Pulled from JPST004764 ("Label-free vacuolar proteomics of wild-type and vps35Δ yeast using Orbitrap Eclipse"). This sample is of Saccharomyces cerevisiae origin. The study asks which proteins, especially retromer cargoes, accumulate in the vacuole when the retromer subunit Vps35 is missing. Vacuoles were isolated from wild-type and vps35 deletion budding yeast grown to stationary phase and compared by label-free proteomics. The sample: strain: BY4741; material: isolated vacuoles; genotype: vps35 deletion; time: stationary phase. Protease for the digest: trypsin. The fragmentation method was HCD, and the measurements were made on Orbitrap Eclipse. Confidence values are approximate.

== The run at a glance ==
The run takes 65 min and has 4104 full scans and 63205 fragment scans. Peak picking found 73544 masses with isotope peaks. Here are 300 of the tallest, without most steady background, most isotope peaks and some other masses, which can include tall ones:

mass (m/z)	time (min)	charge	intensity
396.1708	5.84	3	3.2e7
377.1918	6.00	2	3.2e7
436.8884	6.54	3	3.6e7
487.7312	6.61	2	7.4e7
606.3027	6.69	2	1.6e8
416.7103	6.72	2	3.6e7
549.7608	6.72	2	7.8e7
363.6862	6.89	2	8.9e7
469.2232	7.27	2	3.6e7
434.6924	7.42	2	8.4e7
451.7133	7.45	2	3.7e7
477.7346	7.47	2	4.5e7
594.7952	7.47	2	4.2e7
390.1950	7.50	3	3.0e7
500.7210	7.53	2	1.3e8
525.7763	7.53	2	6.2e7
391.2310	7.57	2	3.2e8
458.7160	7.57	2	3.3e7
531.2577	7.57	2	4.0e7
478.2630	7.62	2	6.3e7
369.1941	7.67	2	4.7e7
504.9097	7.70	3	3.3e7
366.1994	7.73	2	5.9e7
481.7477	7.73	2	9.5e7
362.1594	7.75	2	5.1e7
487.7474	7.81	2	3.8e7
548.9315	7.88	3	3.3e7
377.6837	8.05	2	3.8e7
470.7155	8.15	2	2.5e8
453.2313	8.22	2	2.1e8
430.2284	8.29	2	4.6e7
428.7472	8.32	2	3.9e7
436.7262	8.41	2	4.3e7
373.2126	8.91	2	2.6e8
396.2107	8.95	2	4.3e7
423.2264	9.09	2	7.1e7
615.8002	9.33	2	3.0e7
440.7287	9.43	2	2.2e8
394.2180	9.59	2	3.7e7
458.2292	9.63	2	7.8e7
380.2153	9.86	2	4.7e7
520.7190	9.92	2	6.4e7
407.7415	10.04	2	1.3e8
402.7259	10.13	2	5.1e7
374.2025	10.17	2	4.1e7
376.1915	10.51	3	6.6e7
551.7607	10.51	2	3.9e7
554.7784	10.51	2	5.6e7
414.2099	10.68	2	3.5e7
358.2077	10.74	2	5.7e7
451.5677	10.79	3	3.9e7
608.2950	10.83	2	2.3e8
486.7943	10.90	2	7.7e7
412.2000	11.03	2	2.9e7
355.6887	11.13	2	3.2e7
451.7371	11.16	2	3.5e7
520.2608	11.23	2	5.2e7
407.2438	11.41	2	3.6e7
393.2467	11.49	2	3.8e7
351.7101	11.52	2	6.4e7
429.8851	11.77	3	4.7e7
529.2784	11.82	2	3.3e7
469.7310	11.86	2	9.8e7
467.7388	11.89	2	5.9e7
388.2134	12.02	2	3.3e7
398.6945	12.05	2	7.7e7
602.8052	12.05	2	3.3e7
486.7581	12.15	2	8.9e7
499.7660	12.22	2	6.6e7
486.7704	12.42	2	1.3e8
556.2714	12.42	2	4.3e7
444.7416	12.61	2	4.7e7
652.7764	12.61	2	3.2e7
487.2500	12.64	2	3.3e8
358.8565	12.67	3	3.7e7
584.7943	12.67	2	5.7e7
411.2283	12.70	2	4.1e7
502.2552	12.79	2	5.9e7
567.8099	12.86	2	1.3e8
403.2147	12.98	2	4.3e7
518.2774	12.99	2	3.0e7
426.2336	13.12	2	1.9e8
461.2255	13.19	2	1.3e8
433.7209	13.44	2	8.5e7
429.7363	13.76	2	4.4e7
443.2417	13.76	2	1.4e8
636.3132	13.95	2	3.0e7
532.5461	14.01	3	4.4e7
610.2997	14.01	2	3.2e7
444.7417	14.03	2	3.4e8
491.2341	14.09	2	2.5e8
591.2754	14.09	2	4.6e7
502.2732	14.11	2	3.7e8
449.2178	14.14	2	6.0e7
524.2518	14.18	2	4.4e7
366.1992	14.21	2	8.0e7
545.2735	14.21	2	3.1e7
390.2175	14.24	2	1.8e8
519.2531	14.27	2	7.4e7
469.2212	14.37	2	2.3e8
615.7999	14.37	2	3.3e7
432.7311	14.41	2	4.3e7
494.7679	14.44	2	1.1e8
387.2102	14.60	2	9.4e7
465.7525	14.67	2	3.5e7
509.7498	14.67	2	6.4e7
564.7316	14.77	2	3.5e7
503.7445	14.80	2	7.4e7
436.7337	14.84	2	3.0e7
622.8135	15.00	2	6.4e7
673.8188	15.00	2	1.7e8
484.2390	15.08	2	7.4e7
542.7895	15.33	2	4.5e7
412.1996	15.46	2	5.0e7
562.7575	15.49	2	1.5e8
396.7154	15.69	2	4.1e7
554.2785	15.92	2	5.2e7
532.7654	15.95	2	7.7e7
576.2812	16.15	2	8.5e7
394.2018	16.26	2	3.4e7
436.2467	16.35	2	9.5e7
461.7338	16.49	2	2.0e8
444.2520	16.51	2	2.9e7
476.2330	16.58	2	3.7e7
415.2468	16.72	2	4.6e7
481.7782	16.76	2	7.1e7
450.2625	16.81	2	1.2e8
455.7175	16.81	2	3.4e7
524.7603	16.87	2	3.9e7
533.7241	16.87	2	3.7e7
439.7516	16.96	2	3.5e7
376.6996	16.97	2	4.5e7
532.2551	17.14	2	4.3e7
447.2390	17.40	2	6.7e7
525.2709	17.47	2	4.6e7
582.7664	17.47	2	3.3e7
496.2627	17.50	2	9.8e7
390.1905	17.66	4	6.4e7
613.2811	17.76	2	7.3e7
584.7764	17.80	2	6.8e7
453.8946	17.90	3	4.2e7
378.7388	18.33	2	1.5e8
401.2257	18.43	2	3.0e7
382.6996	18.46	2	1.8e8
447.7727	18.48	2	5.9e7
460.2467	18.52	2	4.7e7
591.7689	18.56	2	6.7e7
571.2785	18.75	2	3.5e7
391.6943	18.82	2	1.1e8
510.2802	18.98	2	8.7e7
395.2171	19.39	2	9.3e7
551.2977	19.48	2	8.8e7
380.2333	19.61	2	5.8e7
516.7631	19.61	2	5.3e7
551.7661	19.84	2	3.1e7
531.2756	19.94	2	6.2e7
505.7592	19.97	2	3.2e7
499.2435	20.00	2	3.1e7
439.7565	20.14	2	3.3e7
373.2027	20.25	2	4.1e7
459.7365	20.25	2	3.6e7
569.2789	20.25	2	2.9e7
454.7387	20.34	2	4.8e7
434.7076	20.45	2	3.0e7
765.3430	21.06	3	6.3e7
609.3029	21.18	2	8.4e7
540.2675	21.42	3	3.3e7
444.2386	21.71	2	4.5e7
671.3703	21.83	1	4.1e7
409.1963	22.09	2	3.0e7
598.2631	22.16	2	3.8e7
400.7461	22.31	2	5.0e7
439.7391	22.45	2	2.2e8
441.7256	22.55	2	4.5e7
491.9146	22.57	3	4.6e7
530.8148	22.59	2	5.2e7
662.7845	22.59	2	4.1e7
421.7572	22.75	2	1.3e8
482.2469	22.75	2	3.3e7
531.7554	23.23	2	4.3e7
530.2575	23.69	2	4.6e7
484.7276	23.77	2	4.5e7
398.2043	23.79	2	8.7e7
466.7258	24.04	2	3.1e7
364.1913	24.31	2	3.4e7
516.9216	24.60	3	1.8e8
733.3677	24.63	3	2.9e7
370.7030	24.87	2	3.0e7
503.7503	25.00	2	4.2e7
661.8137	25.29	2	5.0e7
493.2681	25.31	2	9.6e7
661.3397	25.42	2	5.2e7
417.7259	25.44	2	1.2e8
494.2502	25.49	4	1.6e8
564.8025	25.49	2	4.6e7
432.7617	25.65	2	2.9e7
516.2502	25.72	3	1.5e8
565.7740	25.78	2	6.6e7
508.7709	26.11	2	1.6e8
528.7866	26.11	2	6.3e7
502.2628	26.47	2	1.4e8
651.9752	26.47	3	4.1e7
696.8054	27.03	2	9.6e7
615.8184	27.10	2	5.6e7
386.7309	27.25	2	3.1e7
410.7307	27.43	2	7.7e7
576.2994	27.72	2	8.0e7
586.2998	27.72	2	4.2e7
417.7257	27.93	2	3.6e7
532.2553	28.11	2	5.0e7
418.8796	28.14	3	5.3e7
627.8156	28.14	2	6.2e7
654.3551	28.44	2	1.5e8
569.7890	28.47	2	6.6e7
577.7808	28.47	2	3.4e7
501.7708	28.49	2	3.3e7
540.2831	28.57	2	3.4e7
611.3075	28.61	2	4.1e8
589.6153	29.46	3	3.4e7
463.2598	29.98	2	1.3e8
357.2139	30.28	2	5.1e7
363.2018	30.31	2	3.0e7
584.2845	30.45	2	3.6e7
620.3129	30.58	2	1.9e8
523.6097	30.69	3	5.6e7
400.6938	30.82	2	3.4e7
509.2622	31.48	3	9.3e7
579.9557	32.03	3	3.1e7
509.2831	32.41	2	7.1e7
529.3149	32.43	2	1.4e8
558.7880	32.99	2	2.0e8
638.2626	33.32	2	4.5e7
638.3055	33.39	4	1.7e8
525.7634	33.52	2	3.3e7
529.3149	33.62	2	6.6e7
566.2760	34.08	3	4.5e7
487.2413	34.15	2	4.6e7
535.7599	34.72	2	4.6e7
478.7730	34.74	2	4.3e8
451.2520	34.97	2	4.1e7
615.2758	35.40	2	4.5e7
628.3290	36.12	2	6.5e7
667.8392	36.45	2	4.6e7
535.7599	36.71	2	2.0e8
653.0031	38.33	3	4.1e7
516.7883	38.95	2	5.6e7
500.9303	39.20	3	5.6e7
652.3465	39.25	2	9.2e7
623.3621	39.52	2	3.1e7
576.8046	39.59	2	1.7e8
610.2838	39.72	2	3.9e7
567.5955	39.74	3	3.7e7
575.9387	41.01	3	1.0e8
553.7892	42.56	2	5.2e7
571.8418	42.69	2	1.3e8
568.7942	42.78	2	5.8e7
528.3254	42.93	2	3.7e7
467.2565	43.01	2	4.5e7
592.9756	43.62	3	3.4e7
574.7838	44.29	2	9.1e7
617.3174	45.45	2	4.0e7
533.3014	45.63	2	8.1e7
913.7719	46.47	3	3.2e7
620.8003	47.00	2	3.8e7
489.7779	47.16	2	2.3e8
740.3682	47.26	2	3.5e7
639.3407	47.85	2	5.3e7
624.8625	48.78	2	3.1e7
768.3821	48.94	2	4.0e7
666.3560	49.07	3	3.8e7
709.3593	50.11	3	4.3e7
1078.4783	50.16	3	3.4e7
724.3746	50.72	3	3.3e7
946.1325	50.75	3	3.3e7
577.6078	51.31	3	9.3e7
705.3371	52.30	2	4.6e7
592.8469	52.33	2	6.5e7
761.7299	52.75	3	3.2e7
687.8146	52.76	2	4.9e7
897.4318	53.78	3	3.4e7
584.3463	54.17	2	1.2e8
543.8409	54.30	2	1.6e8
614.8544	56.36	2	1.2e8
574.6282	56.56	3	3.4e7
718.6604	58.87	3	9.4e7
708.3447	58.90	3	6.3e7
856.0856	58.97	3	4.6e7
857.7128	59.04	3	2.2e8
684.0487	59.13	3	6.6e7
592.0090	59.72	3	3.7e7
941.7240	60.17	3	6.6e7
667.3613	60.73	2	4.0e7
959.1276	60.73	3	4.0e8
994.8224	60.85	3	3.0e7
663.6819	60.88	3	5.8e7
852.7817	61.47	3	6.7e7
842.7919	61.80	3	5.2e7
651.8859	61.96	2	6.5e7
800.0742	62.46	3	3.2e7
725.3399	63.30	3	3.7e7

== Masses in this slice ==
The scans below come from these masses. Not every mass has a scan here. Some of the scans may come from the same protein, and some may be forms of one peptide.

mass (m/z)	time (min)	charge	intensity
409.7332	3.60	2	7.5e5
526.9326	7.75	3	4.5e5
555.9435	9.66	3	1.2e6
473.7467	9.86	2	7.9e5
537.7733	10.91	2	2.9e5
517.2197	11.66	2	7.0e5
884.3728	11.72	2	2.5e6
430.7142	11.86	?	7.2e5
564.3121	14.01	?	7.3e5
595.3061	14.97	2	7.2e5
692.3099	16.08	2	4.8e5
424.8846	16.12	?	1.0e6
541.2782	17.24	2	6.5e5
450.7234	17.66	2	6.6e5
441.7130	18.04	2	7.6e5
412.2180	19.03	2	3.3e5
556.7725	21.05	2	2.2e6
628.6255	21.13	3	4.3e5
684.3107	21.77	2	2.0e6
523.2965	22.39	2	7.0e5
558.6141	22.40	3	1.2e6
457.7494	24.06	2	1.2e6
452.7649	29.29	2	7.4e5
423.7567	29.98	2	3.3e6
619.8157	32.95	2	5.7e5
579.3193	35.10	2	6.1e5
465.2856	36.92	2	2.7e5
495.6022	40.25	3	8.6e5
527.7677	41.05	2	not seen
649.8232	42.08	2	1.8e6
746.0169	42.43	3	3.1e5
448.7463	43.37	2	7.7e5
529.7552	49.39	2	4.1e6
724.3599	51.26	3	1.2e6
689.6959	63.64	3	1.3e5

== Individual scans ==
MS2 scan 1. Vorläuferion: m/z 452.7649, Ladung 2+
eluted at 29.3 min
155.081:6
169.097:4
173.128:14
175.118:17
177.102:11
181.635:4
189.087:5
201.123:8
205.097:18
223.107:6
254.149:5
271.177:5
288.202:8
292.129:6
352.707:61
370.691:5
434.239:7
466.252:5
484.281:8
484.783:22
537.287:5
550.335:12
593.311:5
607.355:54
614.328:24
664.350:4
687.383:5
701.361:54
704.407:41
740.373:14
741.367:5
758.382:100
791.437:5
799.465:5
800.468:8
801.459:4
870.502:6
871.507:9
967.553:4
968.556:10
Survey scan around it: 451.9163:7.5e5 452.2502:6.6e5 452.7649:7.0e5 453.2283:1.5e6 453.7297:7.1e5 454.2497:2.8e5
Assigned peaks: a2 (173.128), y1 (175.118), b2 (201.123), internal-PGV (254.149), y2-NH3 (271.177), y2 (288.202), y6^2+ (352.707), y3-NH3 (434.239), y4 (550.335), y5 (607.355), y6-NH3 (687.383), y6 (704.407), y7 (791.437)
Candidate sequences:
- LSPGVYLR [99%]
Apparently also in the isolation window: FGSYYLR (2+, m/z 453.23): b2 (205.097), b3 (292.129), y4 (614.328), y5 (701.361), y6 (758.382)

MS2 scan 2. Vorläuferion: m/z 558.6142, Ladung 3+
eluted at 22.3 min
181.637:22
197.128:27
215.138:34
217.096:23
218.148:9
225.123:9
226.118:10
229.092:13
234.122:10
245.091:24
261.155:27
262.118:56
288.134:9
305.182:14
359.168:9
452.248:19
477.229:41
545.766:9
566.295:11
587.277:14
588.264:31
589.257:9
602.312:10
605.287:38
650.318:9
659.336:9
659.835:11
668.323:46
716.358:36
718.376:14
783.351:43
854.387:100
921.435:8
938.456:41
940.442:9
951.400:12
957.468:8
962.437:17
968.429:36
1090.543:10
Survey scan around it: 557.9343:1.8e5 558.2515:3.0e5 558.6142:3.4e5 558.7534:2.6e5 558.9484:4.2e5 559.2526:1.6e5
Assigned peaks: a2 (215.138), b2-H2O (225.123), internal-NN (229.092), y2 (261.155), y4 (477.229), y9^2+ (545.766), b5-H2O (566.295), y5-H2O (587.277), y5-NH3 (588.264), y10^2+ (602.312), y5 (605.287), y11-H2O^2+ (650.318), y11^2+ (659.336), y11^2+ M+1 (659.835), y12^2+ (716.358), y6 (718.376), b8-H2O (938.456), y8 (962.437), y9 (1090.543)
Candidate sequences:
- EINNLKDEIQSENK [99%]
Apparently also in the isolation window: FNADSEFSAK (2+, m/z 558.25): y2 (218.148), b2 (262.118), y3 (305.182), y4 (452.248), y6 (668.323), y7 (783.351), y8 (854.387), y9 (968.429)

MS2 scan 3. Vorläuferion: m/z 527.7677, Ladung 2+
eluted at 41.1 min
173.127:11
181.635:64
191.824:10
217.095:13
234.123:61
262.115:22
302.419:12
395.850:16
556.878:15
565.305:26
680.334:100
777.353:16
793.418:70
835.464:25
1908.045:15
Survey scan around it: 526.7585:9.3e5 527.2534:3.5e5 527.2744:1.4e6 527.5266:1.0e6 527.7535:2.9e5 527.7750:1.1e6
Assigned peaks: a2 (234.123), b2 (262.115), y5 (565.305), y6 (680.334), y7 (793.418)
Candidate sequences:
- NFIDATFAR [90%]

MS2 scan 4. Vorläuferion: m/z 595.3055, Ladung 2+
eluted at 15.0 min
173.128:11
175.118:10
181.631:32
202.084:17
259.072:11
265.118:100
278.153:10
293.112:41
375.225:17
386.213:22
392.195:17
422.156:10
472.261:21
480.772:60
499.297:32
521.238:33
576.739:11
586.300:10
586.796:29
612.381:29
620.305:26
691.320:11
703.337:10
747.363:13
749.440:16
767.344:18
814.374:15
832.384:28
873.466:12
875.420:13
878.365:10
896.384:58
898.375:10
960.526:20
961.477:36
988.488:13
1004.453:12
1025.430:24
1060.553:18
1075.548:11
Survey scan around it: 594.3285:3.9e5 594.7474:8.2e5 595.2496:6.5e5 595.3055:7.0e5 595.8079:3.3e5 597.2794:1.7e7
Assigned peaks: y1 (175.118), a2 (202.084), y6^2+ (375.225), y3 (386.213), y8-NH3^2+ (472.261), y8^2+ (480.772), y4 (499.297), precursor-H2O^2+ (586.300), precursor-NH3^2+ (586.796), y5 (612.381), b6 (691.320), y6 (749.440), y8 (960.526)
Candidate sequences:
- NDPNHILPNR [99%]

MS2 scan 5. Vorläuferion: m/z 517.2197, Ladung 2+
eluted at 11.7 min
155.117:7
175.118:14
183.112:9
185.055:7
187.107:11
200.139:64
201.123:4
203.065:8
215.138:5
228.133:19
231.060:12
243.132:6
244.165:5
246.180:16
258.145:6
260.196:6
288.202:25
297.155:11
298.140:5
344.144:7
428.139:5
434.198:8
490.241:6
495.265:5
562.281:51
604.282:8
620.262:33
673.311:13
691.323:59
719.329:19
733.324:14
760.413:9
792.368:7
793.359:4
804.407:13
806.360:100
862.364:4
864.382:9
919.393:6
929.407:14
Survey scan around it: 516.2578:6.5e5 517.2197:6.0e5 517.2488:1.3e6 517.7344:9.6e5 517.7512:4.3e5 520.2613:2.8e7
Assigned peaks: y1 (175.118), y3 (490.241), y4 (604.282), y5 (733.324), y6 (862.364), y7 (919.393)
Candidate sequences:
- NGEENWER [90%]
Apparently also in the isolation window: DDIEGSGDVK (2+, m/z 517.73): b2 (231.060), y2 (246.180), b3 (344.144), y6 (562.281), y7 (691.323), y8 (804.407)

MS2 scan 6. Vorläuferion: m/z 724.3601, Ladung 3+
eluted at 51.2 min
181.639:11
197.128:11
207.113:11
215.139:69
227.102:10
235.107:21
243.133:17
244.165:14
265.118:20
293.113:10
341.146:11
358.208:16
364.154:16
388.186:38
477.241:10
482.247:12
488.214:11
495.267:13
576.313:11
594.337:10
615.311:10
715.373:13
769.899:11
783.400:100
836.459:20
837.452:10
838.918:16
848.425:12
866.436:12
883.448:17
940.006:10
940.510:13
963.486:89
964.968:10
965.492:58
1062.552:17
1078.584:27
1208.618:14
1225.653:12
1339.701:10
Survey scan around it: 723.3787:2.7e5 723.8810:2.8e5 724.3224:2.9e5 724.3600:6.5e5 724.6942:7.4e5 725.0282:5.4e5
Assigned peaks: none
Candidate sequences: not identified

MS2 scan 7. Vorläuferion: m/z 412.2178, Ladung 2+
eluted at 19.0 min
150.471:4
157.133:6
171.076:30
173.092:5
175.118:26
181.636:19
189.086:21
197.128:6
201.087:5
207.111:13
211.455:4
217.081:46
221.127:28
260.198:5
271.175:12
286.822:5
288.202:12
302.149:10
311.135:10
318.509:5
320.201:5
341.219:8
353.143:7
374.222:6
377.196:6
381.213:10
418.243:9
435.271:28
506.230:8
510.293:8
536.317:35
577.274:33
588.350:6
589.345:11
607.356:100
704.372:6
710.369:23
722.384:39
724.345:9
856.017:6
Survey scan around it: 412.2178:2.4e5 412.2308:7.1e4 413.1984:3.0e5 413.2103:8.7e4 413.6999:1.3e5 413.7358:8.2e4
Assigned peaks: internal-AT (173.092), y1 (175.118), a2 (189.086), b2 (217.081), y2-NH3 (271.175), y2 (288.202), y3-NH3 (418.243), y3 (435.271), y4 (536.317), y5-H2O (589.345), y5 (607.356), y6-H2O (704.372), y6 (722.384)
Candidate sequences:
- TDATFIR [99%]

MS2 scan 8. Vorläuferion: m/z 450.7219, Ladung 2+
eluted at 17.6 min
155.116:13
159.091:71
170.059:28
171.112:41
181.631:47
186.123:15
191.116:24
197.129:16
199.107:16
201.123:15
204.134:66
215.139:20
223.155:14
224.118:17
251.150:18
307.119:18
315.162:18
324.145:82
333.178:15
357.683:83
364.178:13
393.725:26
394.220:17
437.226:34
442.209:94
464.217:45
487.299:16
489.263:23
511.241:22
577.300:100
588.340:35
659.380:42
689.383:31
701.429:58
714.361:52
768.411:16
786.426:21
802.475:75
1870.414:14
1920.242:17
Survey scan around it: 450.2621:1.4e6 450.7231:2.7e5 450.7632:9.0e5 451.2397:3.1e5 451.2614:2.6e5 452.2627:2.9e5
Assigned peaks: W immonium (159.091), y2-H2O (186.123), y2 (204.134), internal-HI-CO (223.155), internal-HI (251.150), y3-H2O (315.162), b2 (324.145), y3 (333.178), y6^2+ (357.683), b3 (437.226), precursor-NH3^2+ (442.209), y4 (464.217), y5 (577.300), y6 (714.361)
Candidate sequences:
- WHIMEGK [99%]

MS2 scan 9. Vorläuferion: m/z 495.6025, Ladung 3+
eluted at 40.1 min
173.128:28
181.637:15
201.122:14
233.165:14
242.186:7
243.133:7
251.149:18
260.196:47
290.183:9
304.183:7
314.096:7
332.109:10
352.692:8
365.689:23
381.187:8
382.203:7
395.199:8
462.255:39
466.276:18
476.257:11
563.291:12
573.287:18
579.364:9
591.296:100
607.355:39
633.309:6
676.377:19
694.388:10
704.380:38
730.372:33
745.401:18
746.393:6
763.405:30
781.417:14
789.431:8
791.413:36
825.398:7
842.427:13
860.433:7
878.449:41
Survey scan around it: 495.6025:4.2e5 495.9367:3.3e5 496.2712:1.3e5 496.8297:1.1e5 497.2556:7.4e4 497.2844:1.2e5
Assigned peaks: internal-LS-CO (173.128), internal-LS (201.122), y2-H2O (242.186), internal-IE (243.133), b2 (251.149), y2 (260.196), b6^2+ (304.183), internal-ESD-H2O (314.096), internal-ESD (332.109), y6^2+ (352.692), internal-HSGV (381.187), b8-H2O^2+ (382.203), b4 (395.199), y4 (462.255), b5-H2O (476.257), y5-H2O (573.287), y5 (591.296), b6 (607.355), b7-H2O (676.377), b7 (694.388), y6 (704.380), b8-H2O (763.405), b8 (781.417), y7 (791.413), y8-H2O (860.433), y8 (878.449)
Candidate sequences:
- IHSGVLSSIESDLK [99%]

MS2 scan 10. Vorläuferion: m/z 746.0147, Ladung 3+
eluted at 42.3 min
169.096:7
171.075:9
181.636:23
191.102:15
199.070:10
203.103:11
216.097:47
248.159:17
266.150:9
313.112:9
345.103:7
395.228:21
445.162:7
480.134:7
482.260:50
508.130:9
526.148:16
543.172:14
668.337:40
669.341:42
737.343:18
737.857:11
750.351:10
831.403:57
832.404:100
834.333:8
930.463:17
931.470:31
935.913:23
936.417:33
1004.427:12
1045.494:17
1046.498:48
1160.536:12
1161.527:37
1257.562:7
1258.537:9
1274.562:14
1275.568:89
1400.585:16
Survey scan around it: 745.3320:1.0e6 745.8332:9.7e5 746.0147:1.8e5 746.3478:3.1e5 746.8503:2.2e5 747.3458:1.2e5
Assigned peaks: none
Candidate sequences: not identified
Several fragments fit a peptide of similar m/z: TNNDDVYWSFTK (2+, m/z 745.33): b2 (216.097), y2 (248.159), y3 (395.228), y4 (482.260), y5 (668.337), y6 (831.403), y8 (1045.494), y10 (1274.562)

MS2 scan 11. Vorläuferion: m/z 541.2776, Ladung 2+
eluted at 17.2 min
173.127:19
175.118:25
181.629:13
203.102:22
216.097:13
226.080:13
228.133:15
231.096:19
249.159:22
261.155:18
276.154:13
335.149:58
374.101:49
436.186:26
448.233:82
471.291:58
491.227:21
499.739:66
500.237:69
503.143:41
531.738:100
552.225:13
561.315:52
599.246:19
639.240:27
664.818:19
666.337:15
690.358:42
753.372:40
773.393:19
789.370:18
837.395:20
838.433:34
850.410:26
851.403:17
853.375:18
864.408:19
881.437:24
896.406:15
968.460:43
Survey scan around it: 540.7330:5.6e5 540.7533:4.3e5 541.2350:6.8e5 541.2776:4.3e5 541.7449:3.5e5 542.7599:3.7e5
Assigned peaks: a2 (173.127), y2 (276.154), y5 (666.337), y6 (753.372), b7-NH3 (789.370), y7-NH3 (864.408), y7 (881.437), y8 (968.460)
Candidate sequences:
- LSQSYNLEK [99%]

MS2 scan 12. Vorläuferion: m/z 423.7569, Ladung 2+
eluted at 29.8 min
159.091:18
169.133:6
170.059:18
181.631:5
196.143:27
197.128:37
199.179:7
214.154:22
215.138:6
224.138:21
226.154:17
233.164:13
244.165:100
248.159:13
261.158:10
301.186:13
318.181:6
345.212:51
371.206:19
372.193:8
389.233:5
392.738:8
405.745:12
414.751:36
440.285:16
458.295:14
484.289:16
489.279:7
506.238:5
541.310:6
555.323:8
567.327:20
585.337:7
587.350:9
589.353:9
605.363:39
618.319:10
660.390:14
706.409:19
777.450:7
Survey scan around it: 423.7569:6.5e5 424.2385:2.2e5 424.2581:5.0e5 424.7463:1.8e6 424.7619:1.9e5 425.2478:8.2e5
Assigned peaks: internal-LT-H2O (197.128), a2 (214.154), internal-LT (215.138), b2-H2O (224.138), y2-H2O (226.154), internal-LF-CO (233.164), y2 (244.165), internal-LF (261.158), y3 (345.212), b3-H2O (371.206), b3-NH3 (372.193), precursor-H2O^2+ (414.751), y4-H2O (440.285), y4 (458.295), b4-H2O (484.289), b5-H2O (585.337), y5-H2O (587.350), y5 (605.363)
Candidate sequences:
- QLFLTPK [99%]

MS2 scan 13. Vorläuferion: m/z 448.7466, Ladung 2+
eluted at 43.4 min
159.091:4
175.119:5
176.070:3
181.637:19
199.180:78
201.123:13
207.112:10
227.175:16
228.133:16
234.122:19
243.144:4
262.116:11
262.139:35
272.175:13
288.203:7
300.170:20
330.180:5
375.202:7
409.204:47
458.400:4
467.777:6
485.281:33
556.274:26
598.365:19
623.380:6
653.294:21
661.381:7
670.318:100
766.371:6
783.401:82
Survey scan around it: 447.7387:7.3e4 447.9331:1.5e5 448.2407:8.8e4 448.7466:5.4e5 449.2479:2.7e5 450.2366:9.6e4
Assigned peaks: a2 (199.180), b2 (227.175), internal-LN (228.133), internal-NF-CO (234.122), internal-NF (262.116), y2 (262.139), internal-LNF (375.202), y3 (409.204), y4 (556.274), y5-NH3 (653.294), y5 (670.318), y6-NH3 (766.371), y6 (783.401)
Candidate sequences:
- ILNFFDK [99%]

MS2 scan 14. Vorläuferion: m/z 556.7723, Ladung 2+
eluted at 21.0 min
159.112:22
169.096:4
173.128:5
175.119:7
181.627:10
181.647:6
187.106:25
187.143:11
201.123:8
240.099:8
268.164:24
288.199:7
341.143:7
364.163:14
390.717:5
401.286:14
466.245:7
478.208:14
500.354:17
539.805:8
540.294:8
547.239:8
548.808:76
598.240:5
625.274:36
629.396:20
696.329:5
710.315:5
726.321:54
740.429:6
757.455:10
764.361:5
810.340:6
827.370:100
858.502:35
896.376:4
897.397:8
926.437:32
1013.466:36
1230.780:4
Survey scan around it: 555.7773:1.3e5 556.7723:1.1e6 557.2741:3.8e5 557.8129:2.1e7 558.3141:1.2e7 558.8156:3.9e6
Assigned peaks: a2 (159.112), b2-H2O (169.096), internal-VT-CO (173.128), b2 (187.106), internal-VT (201.123), b3-H2O (268.164), y3 (364.163), y4 (478.208), y5 (625.274), y6 (726.321), y7-NH3 (810.340), y7 (827.370), y8 (926.437), y9 (1013.466)
Candidate sequences:
- VSVTTFNC[Carbamidomethyl]GK [99%]

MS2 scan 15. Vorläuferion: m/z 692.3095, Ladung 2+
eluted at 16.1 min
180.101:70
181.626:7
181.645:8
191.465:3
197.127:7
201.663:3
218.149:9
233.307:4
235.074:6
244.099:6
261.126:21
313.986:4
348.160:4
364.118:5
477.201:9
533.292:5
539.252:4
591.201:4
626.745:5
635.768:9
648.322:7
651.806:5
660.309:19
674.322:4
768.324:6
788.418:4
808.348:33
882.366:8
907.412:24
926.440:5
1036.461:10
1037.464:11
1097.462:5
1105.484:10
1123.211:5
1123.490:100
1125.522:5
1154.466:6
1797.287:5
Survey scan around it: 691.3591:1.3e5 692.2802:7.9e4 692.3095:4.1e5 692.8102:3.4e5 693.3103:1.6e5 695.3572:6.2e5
Assigned peaks: b2-CH4SO (197.127), y2 (218.149), internal-M[Oxidation]S (235.074), b2 (261.126), b3 (348.160), internal-M[Oxidation]SE (364.118), b4 (477.201), y5 (533.292), y11^2+ (635.768), y6 (648.322), precursor-CH4SO^2+ (660.309), y7 (808.348), y8 (907.412), y9 (1036.461), y9 M+1 (1037.464), y10-H2O (1105.484), y10 (1123.490)
Candidate sequences:
- IM[Oxidation]SEVC[Carbamidomethyl]DSEVAK [99%]

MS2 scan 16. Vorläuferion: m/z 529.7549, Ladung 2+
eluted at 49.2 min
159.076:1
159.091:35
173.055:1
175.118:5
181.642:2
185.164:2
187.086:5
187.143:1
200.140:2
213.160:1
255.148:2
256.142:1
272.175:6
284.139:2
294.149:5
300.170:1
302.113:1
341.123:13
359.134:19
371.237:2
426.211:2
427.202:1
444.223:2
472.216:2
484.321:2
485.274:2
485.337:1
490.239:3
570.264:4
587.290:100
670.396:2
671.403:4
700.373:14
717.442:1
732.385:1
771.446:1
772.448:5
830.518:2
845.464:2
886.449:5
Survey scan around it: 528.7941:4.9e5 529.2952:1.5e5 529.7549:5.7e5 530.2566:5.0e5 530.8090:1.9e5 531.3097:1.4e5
Assigned peaks: W immonium (159.091), b2 (173.055), y1 (175.118), internal-PW-CO (256.142), internal-WL-CO (272.175), internal-PW (284.139), y4^2+ (294.149), internal-WL (300.170), internal-DW (302.113), b3-H2O (341.123), b3 (359.134), a4 (444.223), b4 (472.216), y3 (490.239), y4-NH3 (570.264), y4 (587.290), y5 (700.373), y6 (886.449)
Candidate sequences:
- GDWLPWER [99%]

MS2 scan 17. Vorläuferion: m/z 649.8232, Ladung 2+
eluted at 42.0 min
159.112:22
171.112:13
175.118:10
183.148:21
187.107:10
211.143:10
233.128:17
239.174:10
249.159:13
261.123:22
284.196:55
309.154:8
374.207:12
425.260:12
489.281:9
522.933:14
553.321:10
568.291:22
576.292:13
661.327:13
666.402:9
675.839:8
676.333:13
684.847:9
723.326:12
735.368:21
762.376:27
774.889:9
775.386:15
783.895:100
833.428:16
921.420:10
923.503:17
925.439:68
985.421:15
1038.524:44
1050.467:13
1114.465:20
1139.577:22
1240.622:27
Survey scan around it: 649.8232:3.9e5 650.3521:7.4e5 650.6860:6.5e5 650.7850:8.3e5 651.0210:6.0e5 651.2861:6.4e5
Assigned peaks: a2 (233.128), b2 (261.123), b3 (374.207), y4 (489.281), y10^2+ (568.291), y6 (661.327), y7 (762.376), y8 (925.439), y9 (1038.524)
Candidate sequences:
- YPIYTGDGWVK [99%]

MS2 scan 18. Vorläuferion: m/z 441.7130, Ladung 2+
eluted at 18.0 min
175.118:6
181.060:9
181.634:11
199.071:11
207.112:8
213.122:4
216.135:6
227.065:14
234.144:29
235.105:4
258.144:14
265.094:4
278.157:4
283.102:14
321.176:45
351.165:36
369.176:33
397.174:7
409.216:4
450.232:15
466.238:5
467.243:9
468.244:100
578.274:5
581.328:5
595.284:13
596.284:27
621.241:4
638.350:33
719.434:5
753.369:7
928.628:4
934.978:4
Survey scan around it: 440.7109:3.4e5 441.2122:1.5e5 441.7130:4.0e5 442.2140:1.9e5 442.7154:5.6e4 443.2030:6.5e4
Assigned peaks: internal-FS-CO (207.112), y2-H2O (216.135), b2-H2O (227.065), y2 (234.144), internal-FS (235.105), y3 (321.176), b4-H2O (397.174), y4-H2O (450.232), y4 (468.244), y5 (581.328), y6 (638.350), y7 (753.369)
Candidate sequences:
- EDGIFSSK [99%]

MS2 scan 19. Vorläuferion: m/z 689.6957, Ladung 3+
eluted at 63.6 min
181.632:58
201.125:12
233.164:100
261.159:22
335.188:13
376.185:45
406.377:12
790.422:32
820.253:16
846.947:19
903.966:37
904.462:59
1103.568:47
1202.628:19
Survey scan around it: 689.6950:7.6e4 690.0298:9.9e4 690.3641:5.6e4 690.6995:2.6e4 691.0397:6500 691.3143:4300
Assigned peaks: a2 (233.164), b2 (261.159), y3 (335.188), b3 (376.185), y15^2+ (903.966), y15^2+ M+1 (904.462), y9 (1103.568), y10 (1202.628)
Candidate sequences:
- FLDLFTQVHELLFESTK [90%]

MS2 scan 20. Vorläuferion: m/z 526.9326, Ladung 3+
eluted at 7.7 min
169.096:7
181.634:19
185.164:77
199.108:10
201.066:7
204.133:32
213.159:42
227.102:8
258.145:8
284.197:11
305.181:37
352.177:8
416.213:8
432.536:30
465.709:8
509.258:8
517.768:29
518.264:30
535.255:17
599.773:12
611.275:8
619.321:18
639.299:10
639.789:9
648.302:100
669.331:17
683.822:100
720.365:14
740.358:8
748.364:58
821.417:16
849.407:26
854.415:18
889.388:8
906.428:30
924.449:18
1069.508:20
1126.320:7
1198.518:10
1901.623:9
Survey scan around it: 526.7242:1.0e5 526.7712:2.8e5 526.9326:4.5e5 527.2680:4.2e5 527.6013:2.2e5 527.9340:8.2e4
Assigned peaks: internal-AP (169.096), a2 (185.164), internal-PE-CO (199.108), b2 (213.159), internal-PE (227.102), y2-NH3 (258.145), b3 (284.197), y11^3+ (432.536), y9^2+ (535.255), y10^2+ (599.773), y11-H2O^2+ (639.299), y11-NH3^2+ (639.789), y11^2+ (648.302), y5 (669.331), y12^2+ (683.822), y13^2+ (740.358), y7 (854.415), y9 (1069.508)
Candidate sequences:
- VIAPESQGQHEQQK [99%]

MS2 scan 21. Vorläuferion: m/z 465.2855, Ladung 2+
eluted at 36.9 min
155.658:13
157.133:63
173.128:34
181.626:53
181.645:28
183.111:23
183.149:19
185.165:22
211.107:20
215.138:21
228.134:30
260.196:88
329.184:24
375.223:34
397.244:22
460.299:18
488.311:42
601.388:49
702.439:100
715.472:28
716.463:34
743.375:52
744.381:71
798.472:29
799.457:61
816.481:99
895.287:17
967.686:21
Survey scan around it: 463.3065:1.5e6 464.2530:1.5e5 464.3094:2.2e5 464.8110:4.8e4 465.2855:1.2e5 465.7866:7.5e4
Assigned peaks: b2-NH3 (211.107), internal-TL (215.138), b2 (228.134), y2 (260.196), b3 (329.184), y3 (375.223), y4 (488.311), y5 (601.388), y6 (702.439), y7-H2O (798.472), y7-NH3 (799.457), y7 (816.481)
Candidate sequences:
- INTLIDLK [99%]

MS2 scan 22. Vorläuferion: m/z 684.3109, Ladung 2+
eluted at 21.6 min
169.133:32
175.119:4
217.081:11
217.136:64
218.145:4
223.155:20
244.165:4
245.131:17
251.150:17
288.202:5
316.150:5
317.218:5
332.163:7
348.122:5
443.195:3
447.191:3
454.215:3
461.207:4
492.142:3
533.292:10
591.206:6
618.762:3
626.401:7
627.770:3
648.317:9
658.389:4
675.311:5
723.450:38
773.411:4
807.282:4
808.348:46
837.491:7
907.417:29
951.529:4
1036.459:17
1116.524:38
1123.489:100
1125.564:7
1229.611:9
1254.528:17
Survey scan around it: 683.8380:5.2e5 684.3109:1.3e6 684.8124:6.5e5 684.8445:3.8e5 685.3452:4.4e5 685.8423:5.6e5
Compared with scan 15, the neutral mass is about 16.00 Da lighter. Recurring here: scan 15's y5, y6, y7, y8, y9 and y10. Moved by the same mass, divided by the ion's charge: that scan's b2 to 245.131, b3 to 332.163, b4 to 461.207, y11^2+ to 627.770.
Assigned peaks: internal-SE (217.081), a2 (217.136), b2 (245.131), y6-NH3^2+ (316.150), y3 (317.218), b3 (332.163), internal-MSE (348.122), b4-H2O (443.195), internal-MSEV (447.191), y8^2+ (454.215), b4 (461.207), internal-C[Carbamidomethyl]DSE (492.142), y5 (533.292), y11-H2O^2+ (618.762), y11^2+ (627.770), y6 (648.317), precursor-H2O^2+ (675.311), y7 (808.348), y8 (907.417), y9 (1036.459), y10 (1123.489), y11 (1254.528)
Candidate sequences:
- IMSEVC[Carbamidomethyl]DSEVAK [99%]

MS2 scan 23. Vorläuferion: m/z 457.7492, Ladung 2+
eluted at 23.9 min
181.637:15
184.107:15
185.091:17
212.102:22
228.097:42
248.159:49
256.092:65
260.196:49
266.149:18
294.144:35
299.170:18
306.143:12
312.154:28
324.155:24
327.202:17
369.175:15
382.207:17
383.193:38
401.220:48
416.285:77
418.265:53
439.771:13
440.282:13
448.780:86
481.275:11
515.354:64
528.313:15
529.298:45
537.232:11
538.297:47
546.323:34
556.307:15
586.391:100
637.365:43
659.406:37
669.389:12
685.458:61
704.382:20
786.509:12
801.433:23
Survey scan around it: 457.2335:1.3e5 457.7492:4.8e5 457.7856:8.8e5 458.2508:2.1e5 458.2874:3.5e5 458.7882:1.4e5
Assigned peaks: none
Candidate sequences: unknown

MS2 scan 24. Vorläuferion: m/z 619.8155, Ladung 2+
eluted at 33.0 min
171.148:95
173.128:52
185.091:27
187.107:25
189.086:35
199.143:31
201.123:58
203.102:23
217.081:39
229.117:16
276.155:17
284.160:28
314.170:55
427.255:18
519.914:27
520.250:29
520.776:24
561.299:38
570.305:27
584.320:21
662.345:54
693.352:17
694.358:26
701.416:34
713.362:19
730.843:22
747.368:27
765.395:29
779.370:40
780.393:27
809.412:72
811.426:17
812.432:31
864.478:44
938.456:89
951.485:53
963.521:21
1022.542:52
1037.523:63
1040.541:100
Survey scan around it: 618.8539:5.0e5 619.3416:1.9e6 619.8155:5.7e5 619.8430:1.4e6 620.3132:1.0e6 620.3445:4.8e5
Assigned peaks: a2 (189.086), b2 (217.081), y6 (701.416), y7 (864.478), y9 (1022.542)
Candidate sequences:
- SESAYAEQLLK [90%]
Apparently also in the isolation window: TTVEFTGESLR (2+, m/z 620.31): b2 (203.102), y5 (561.299), y6 (662.345), y7 (809.412), y8 (938.456), y9 (1037.523)

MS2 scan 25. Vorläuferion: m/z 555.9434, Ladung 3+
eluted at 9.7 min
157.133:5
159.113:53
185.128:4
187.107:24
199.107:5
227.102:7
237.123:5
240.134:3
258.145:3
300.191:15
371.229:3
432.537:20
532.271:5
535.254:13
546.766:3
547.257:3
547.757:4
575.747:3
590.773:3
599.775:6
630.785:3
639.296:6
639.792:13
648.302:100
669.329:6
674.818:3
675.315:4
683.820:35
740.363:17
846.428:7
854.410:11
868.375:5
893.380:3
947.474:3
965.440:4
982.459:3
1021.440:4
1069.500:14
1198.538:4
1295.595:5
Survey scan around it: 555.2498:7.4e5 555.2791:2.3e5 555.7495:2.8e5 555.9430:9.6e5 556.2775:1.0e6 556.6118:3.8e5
Compared with scan 20, the neutral mass is about 87.03 Da heavier. The peaks in common include that scan's y5, y7, y9, y9^2+, y10^2+, y11^2+, y12^2+ and y13^2+. Shifted by that mass: scan 20's b2 to 300.191 (b3 here), b3 to 371.229 (b4 here).
Assigned peaks: internal-IA-CO (157.133), a2 (159.113), internal-IA (185.128), b2 (187.107), internal-PE-CO (199.107), internal-PE (227.102), y2-NH3 (258.145), b3 (300.191), b4 (371.229), y4 (532.271), y9^2+ (535.254), y10-H2O^2+ (590.773), y10^2+ (599.775), y11-H2O^2+ (639.296), y11-NH3^2+ (639.792), y11^2+ (648.302), y5 (669.329), y12-H2O^2+ (674.818), y12-H2O^2+ M+1 (675.315), y12^2+ (683.820), y13^2+ (740.363), y7 (854.410), y8-NH3 (965.440), y8 (982.459), y9 (1069.500), y10 (1198.538), y11 (1295.595)
Candidate sequences:
- SVIAPESQGQHEQQK [99%]

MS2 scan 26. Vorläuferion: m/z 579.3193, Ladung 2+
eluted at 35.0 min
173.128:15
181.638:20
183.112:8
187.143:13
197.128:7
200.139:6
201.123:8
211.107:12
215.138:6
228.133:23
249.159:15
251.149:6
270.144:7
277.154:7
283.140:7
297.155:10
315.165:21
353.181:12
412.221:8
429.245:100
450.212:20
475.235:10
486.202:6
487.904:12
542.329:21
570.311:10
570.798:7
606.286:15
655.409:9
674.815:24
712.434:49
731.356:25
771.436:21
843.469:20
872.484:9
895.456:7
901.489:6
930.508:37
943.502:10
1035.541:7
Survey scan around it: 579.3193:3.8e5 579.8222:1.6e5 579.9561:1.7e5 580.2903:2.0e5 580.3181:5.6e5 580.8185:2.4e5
Assigned peaks: a2 (200.139), y2-NH3 (201.123), b2-NH3 (211.107), b2 (228.133), internal-PNA (283.140), b3-H2O (297.155), b3 (315.165), y4-NH3 (412.221), y4 (429.245), b5-NH3 (486.202), y5 (542.329), precursor-H2O^2+ (570.311), y6 (655.409), y7 (712.434), y8 (843.469), y9 (930.508)
Candidate sequences:
- LNSMGLIPNAK [99%]

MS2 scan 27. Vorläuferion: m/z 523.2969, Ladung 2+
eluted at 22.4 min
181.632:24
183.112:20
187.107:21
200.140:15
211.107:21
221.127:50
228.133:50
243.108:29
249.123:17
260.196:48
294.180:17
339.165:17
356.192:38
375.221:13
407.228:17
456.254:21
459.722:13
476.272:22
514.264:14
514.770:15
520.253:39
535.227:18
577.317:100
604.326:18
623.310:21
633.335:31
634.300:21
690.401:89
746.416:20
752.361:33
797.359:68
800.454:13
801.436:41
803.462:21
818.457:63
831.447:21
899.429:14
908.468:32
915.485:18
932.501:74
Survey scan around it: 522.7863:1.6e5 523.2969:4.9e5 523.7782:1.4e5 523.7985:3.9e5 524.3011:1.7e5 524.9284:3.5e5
Assigned peaks: a2 (200.140), b2-NH3 (211.107), b2 (228.133), internal-NQ (243.108), y2 (260.196), b3-NH3 (339.165), b3 (356.192), y3 (375.221), y4 (476.272), y5 (577.317), y6 (690.401), y7-H2O (800.454), y7-NH3 (801.436), y7 (818.457), y8 (932.501)
Candidate sequences:
- INQITTDLK [99%]

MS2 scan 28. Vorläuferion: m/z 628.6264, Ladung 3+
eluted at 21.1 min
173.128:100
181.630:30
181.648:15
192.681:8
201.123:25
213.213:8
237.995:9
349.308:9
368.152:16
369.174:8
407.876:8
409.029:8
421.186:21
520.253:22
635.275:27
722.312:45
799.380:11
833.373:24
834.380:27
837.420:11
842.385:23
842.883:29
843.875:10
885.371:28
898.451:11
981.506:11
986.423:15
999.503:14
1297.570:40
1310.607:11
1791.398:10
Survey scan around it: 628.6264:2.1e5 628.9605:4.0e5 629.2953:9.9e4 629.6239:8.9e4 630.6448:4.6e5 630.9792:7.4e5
Assigned peaks: a2 (173.128), b2 (201.123), y4 (421.186), y5 (520.253), y6 (635.275), y7 (722.312), b7 (799.380), y15-H2O^2+ (833.373), y15^2+ (842.385), y15^2+ M+1 (842.883), y8 (885.371), b8 (898.451), y9 (986.423), b9 (999.503), y12 (1297.570)
Candidate sequences:
- TVEEKPDVTYSDVGGC[Carbamidomethyl]K [99%]

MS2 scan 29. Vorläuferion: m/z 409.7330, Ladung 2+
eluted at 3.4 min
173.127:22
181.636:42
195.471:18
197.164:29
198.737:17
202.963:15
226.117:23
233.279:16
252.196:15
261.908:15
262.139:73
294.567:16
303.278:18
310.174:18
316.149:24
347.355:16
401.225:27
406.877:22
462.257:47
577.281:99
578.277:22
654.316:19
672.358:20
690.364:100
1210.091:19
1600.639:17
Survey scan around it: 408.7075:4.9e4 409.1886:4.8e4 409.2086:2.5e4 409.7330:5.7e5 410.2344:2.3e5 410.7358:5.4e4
Assigned peaks: y2 (262.139), internal-LDS (316.149), precursor-NH3^2+ (401.225), y4 (462.257), y5 (577.281), b6 (672.358), y6 (690.364)
Candidate sequences:
- KLDSLDK [98%]

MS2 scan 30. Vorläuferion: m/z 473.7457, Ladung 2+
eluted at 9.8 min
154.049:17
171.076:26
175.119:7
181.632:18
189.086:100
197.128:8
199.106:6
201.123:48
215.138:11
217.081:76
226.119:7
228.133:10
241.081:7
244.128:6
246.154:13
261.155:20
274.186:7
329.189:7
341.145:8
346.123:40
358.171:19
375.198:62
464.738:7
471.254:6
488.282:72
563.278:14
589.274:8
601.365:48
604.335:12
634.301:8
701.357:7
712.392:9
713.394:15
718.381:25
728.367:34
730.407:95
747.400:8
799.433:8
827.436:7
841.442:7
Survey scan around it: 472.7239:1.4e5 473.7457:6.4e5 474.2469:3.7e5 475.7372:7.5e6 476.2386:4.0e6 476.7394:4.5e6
Assigned peaks: a2 (189.086), b2 (217.081), internal-IN (228.133), y2-NH3 (244.128), y2 (261.155), b3 (346.123), y3-NH3 (358.171), y3 (375.198), precursor-H2O^2+ (464.738), y4-NH3 (471.254), y4 (488.282), y5 (601.365), y6-H2O (712.392), y6 (730.407), y7-H2O (841.442)
Candidate sequences:
- SEEIINNK [99%]

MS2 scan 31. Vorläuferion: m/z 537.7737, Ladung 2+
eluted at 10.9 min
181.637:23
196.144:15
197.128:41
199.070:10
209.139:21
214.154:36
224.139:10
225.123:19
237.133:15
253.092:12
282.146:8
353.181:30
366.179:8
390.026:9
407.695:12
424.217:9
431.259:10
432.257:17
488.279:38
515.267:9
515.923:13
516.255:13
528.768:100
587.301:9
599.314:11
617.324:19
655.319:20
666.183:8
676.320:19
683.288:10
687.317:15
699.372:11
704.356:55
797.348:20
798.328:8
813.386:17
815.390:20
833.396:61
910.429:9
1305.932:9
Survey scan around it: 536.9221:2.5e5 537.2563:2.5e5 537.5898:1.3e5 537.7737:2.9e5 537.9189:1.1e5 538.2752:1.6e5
Assigned peaks: a2 (214.154), b2-H2O (224.139), b2-NH3 (225.123), b3-H2O (353.181), y4 (431.259), y5 (488.279), precursor-H2O^2+ (528.768), y6-H2O (599.314), y6 (617.324), b7-H2O (683.288), y7 (704.356), b8-H2O (797.348), b8-NH3 (798.328), y8-H2O (815.390), y8 (833.396), b9-H2O (910.429)
Candidate sequences:
- QIESEGGNLK [99%]

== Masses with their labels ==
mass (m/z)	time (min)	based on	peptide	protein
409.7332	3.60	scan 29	KLDSLDK	GET1
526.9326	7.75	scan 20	VIAPESQGQHEQQK	NUP53
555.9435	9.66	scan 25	SVIAPESQGQHEQQK	NUP53
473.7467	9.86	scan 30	SEEIINNK	NUP53
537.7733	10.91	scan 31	QIESEGGNLK	EAF7
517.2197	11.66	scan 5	NGEENWER	INP54
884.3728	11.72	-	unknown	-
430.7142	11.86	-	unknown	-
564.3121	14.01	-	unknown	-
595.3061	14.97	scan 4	NDPNHILPNR	MLS1
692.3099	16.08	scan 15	IM[Oxidation]SEVC[Carbamidomethyl]DSEVAK	INP54
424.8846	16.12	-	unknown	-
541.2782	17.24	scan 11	LSQSYNLEK	EAF7
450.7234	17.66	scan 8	WHIMEGK	GET1
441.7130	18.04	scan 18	EDGIFSSK	NUP53
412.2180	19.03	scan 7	TDATFIR	RPT1
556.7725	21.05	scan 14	VSVTTFNC[Carbamidomethyl]GK	INP54
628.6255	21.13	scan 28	TVEEKPDVTYSDVGGC[Carbamidomethyl]K	RPT1
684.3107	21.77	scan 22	IMSEVC[Carbamidomethyl]DSEVAK	INP54
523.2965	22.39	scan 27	INQITTDLK	RIM11
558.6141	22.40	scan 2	EINNLKDEIQSENK	GET1
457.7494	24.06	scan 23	unknown	-
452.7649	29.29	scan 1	LSPGVYLR	SWC4
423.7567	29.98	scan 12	QLFLTPK	GET1
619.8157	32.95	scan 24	SESAYAEQLLK	SWC4
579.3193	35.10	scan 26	LNSMGLIPNAK	EMC4
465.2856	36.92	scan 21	INTLIDLK	SWC4
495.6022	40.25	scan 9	IHSGVLSSIESDLK	NUP53
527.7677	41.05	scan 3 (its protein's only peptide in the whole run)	NFIDATFAR	NMD2 (rests on one peptide)
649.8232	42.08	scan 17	YPIYTGDGWVK	NUP53
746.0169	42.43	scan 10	unknown	-
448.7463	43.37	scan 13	ILNFFDK	NUP53
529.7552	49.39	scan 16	GDWLPWER	EMC4
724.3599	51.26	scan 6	unknown	-
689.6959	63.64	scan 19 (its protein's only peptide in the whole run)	FLDLFTQVHELLFESTK	CFT2 (rests on one peptide)

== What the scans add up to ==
- Scans 1, 21 and 24: 3 peptides of SWR1-complex protein 4 (SWC4, P53201). These scans cover residues 373-383, 402-409 and 455-462 of its 476 residues.
- Scans 2, 8, 12 and 29: 4 peptides of Golgi to ER traffic protein 1 (GET1, P53192). These scans cover residues 74-94, 162-168 and 204-210 of its 235 residues.
- Scans 5, 14, 15 and 22: 3 peptides of Phosphatidylinositol 4,5-bisphosphate 5-phosphatase INP54 (INP54, Q08227). These scans cover residues 8-17, 150-157 and 184-195 of its 384 residues.
- Scans 7 and 28: 2 peptides of 26S proteasome regulatory subunit 7 homolog (RPT1, P33299). These scans cover residues 199-215 and 267-273 of its 467 residues.
- Scans 9, 13, 17, 18, 20, 25 and 30: 7 peptides of Nucleoporin NUP53 (NUP53, Q03790). These scans cover residues 17-31, 175-182, 217-223, 305-315, 359-366 and 436-449 of its 475 residues.
- Scans 11 and 31: 2 peptides of Chromatin modification-related protein EAF7 (EAF7, P53911). These scans cover residues 69-77 and 344-353 of its 425 residues.
- Scans 16 and 26: 2 peptides of ER membrane protein complex subunit 4 (EMC4, P53073). These scans cover residues 159-177 of its 190 residues.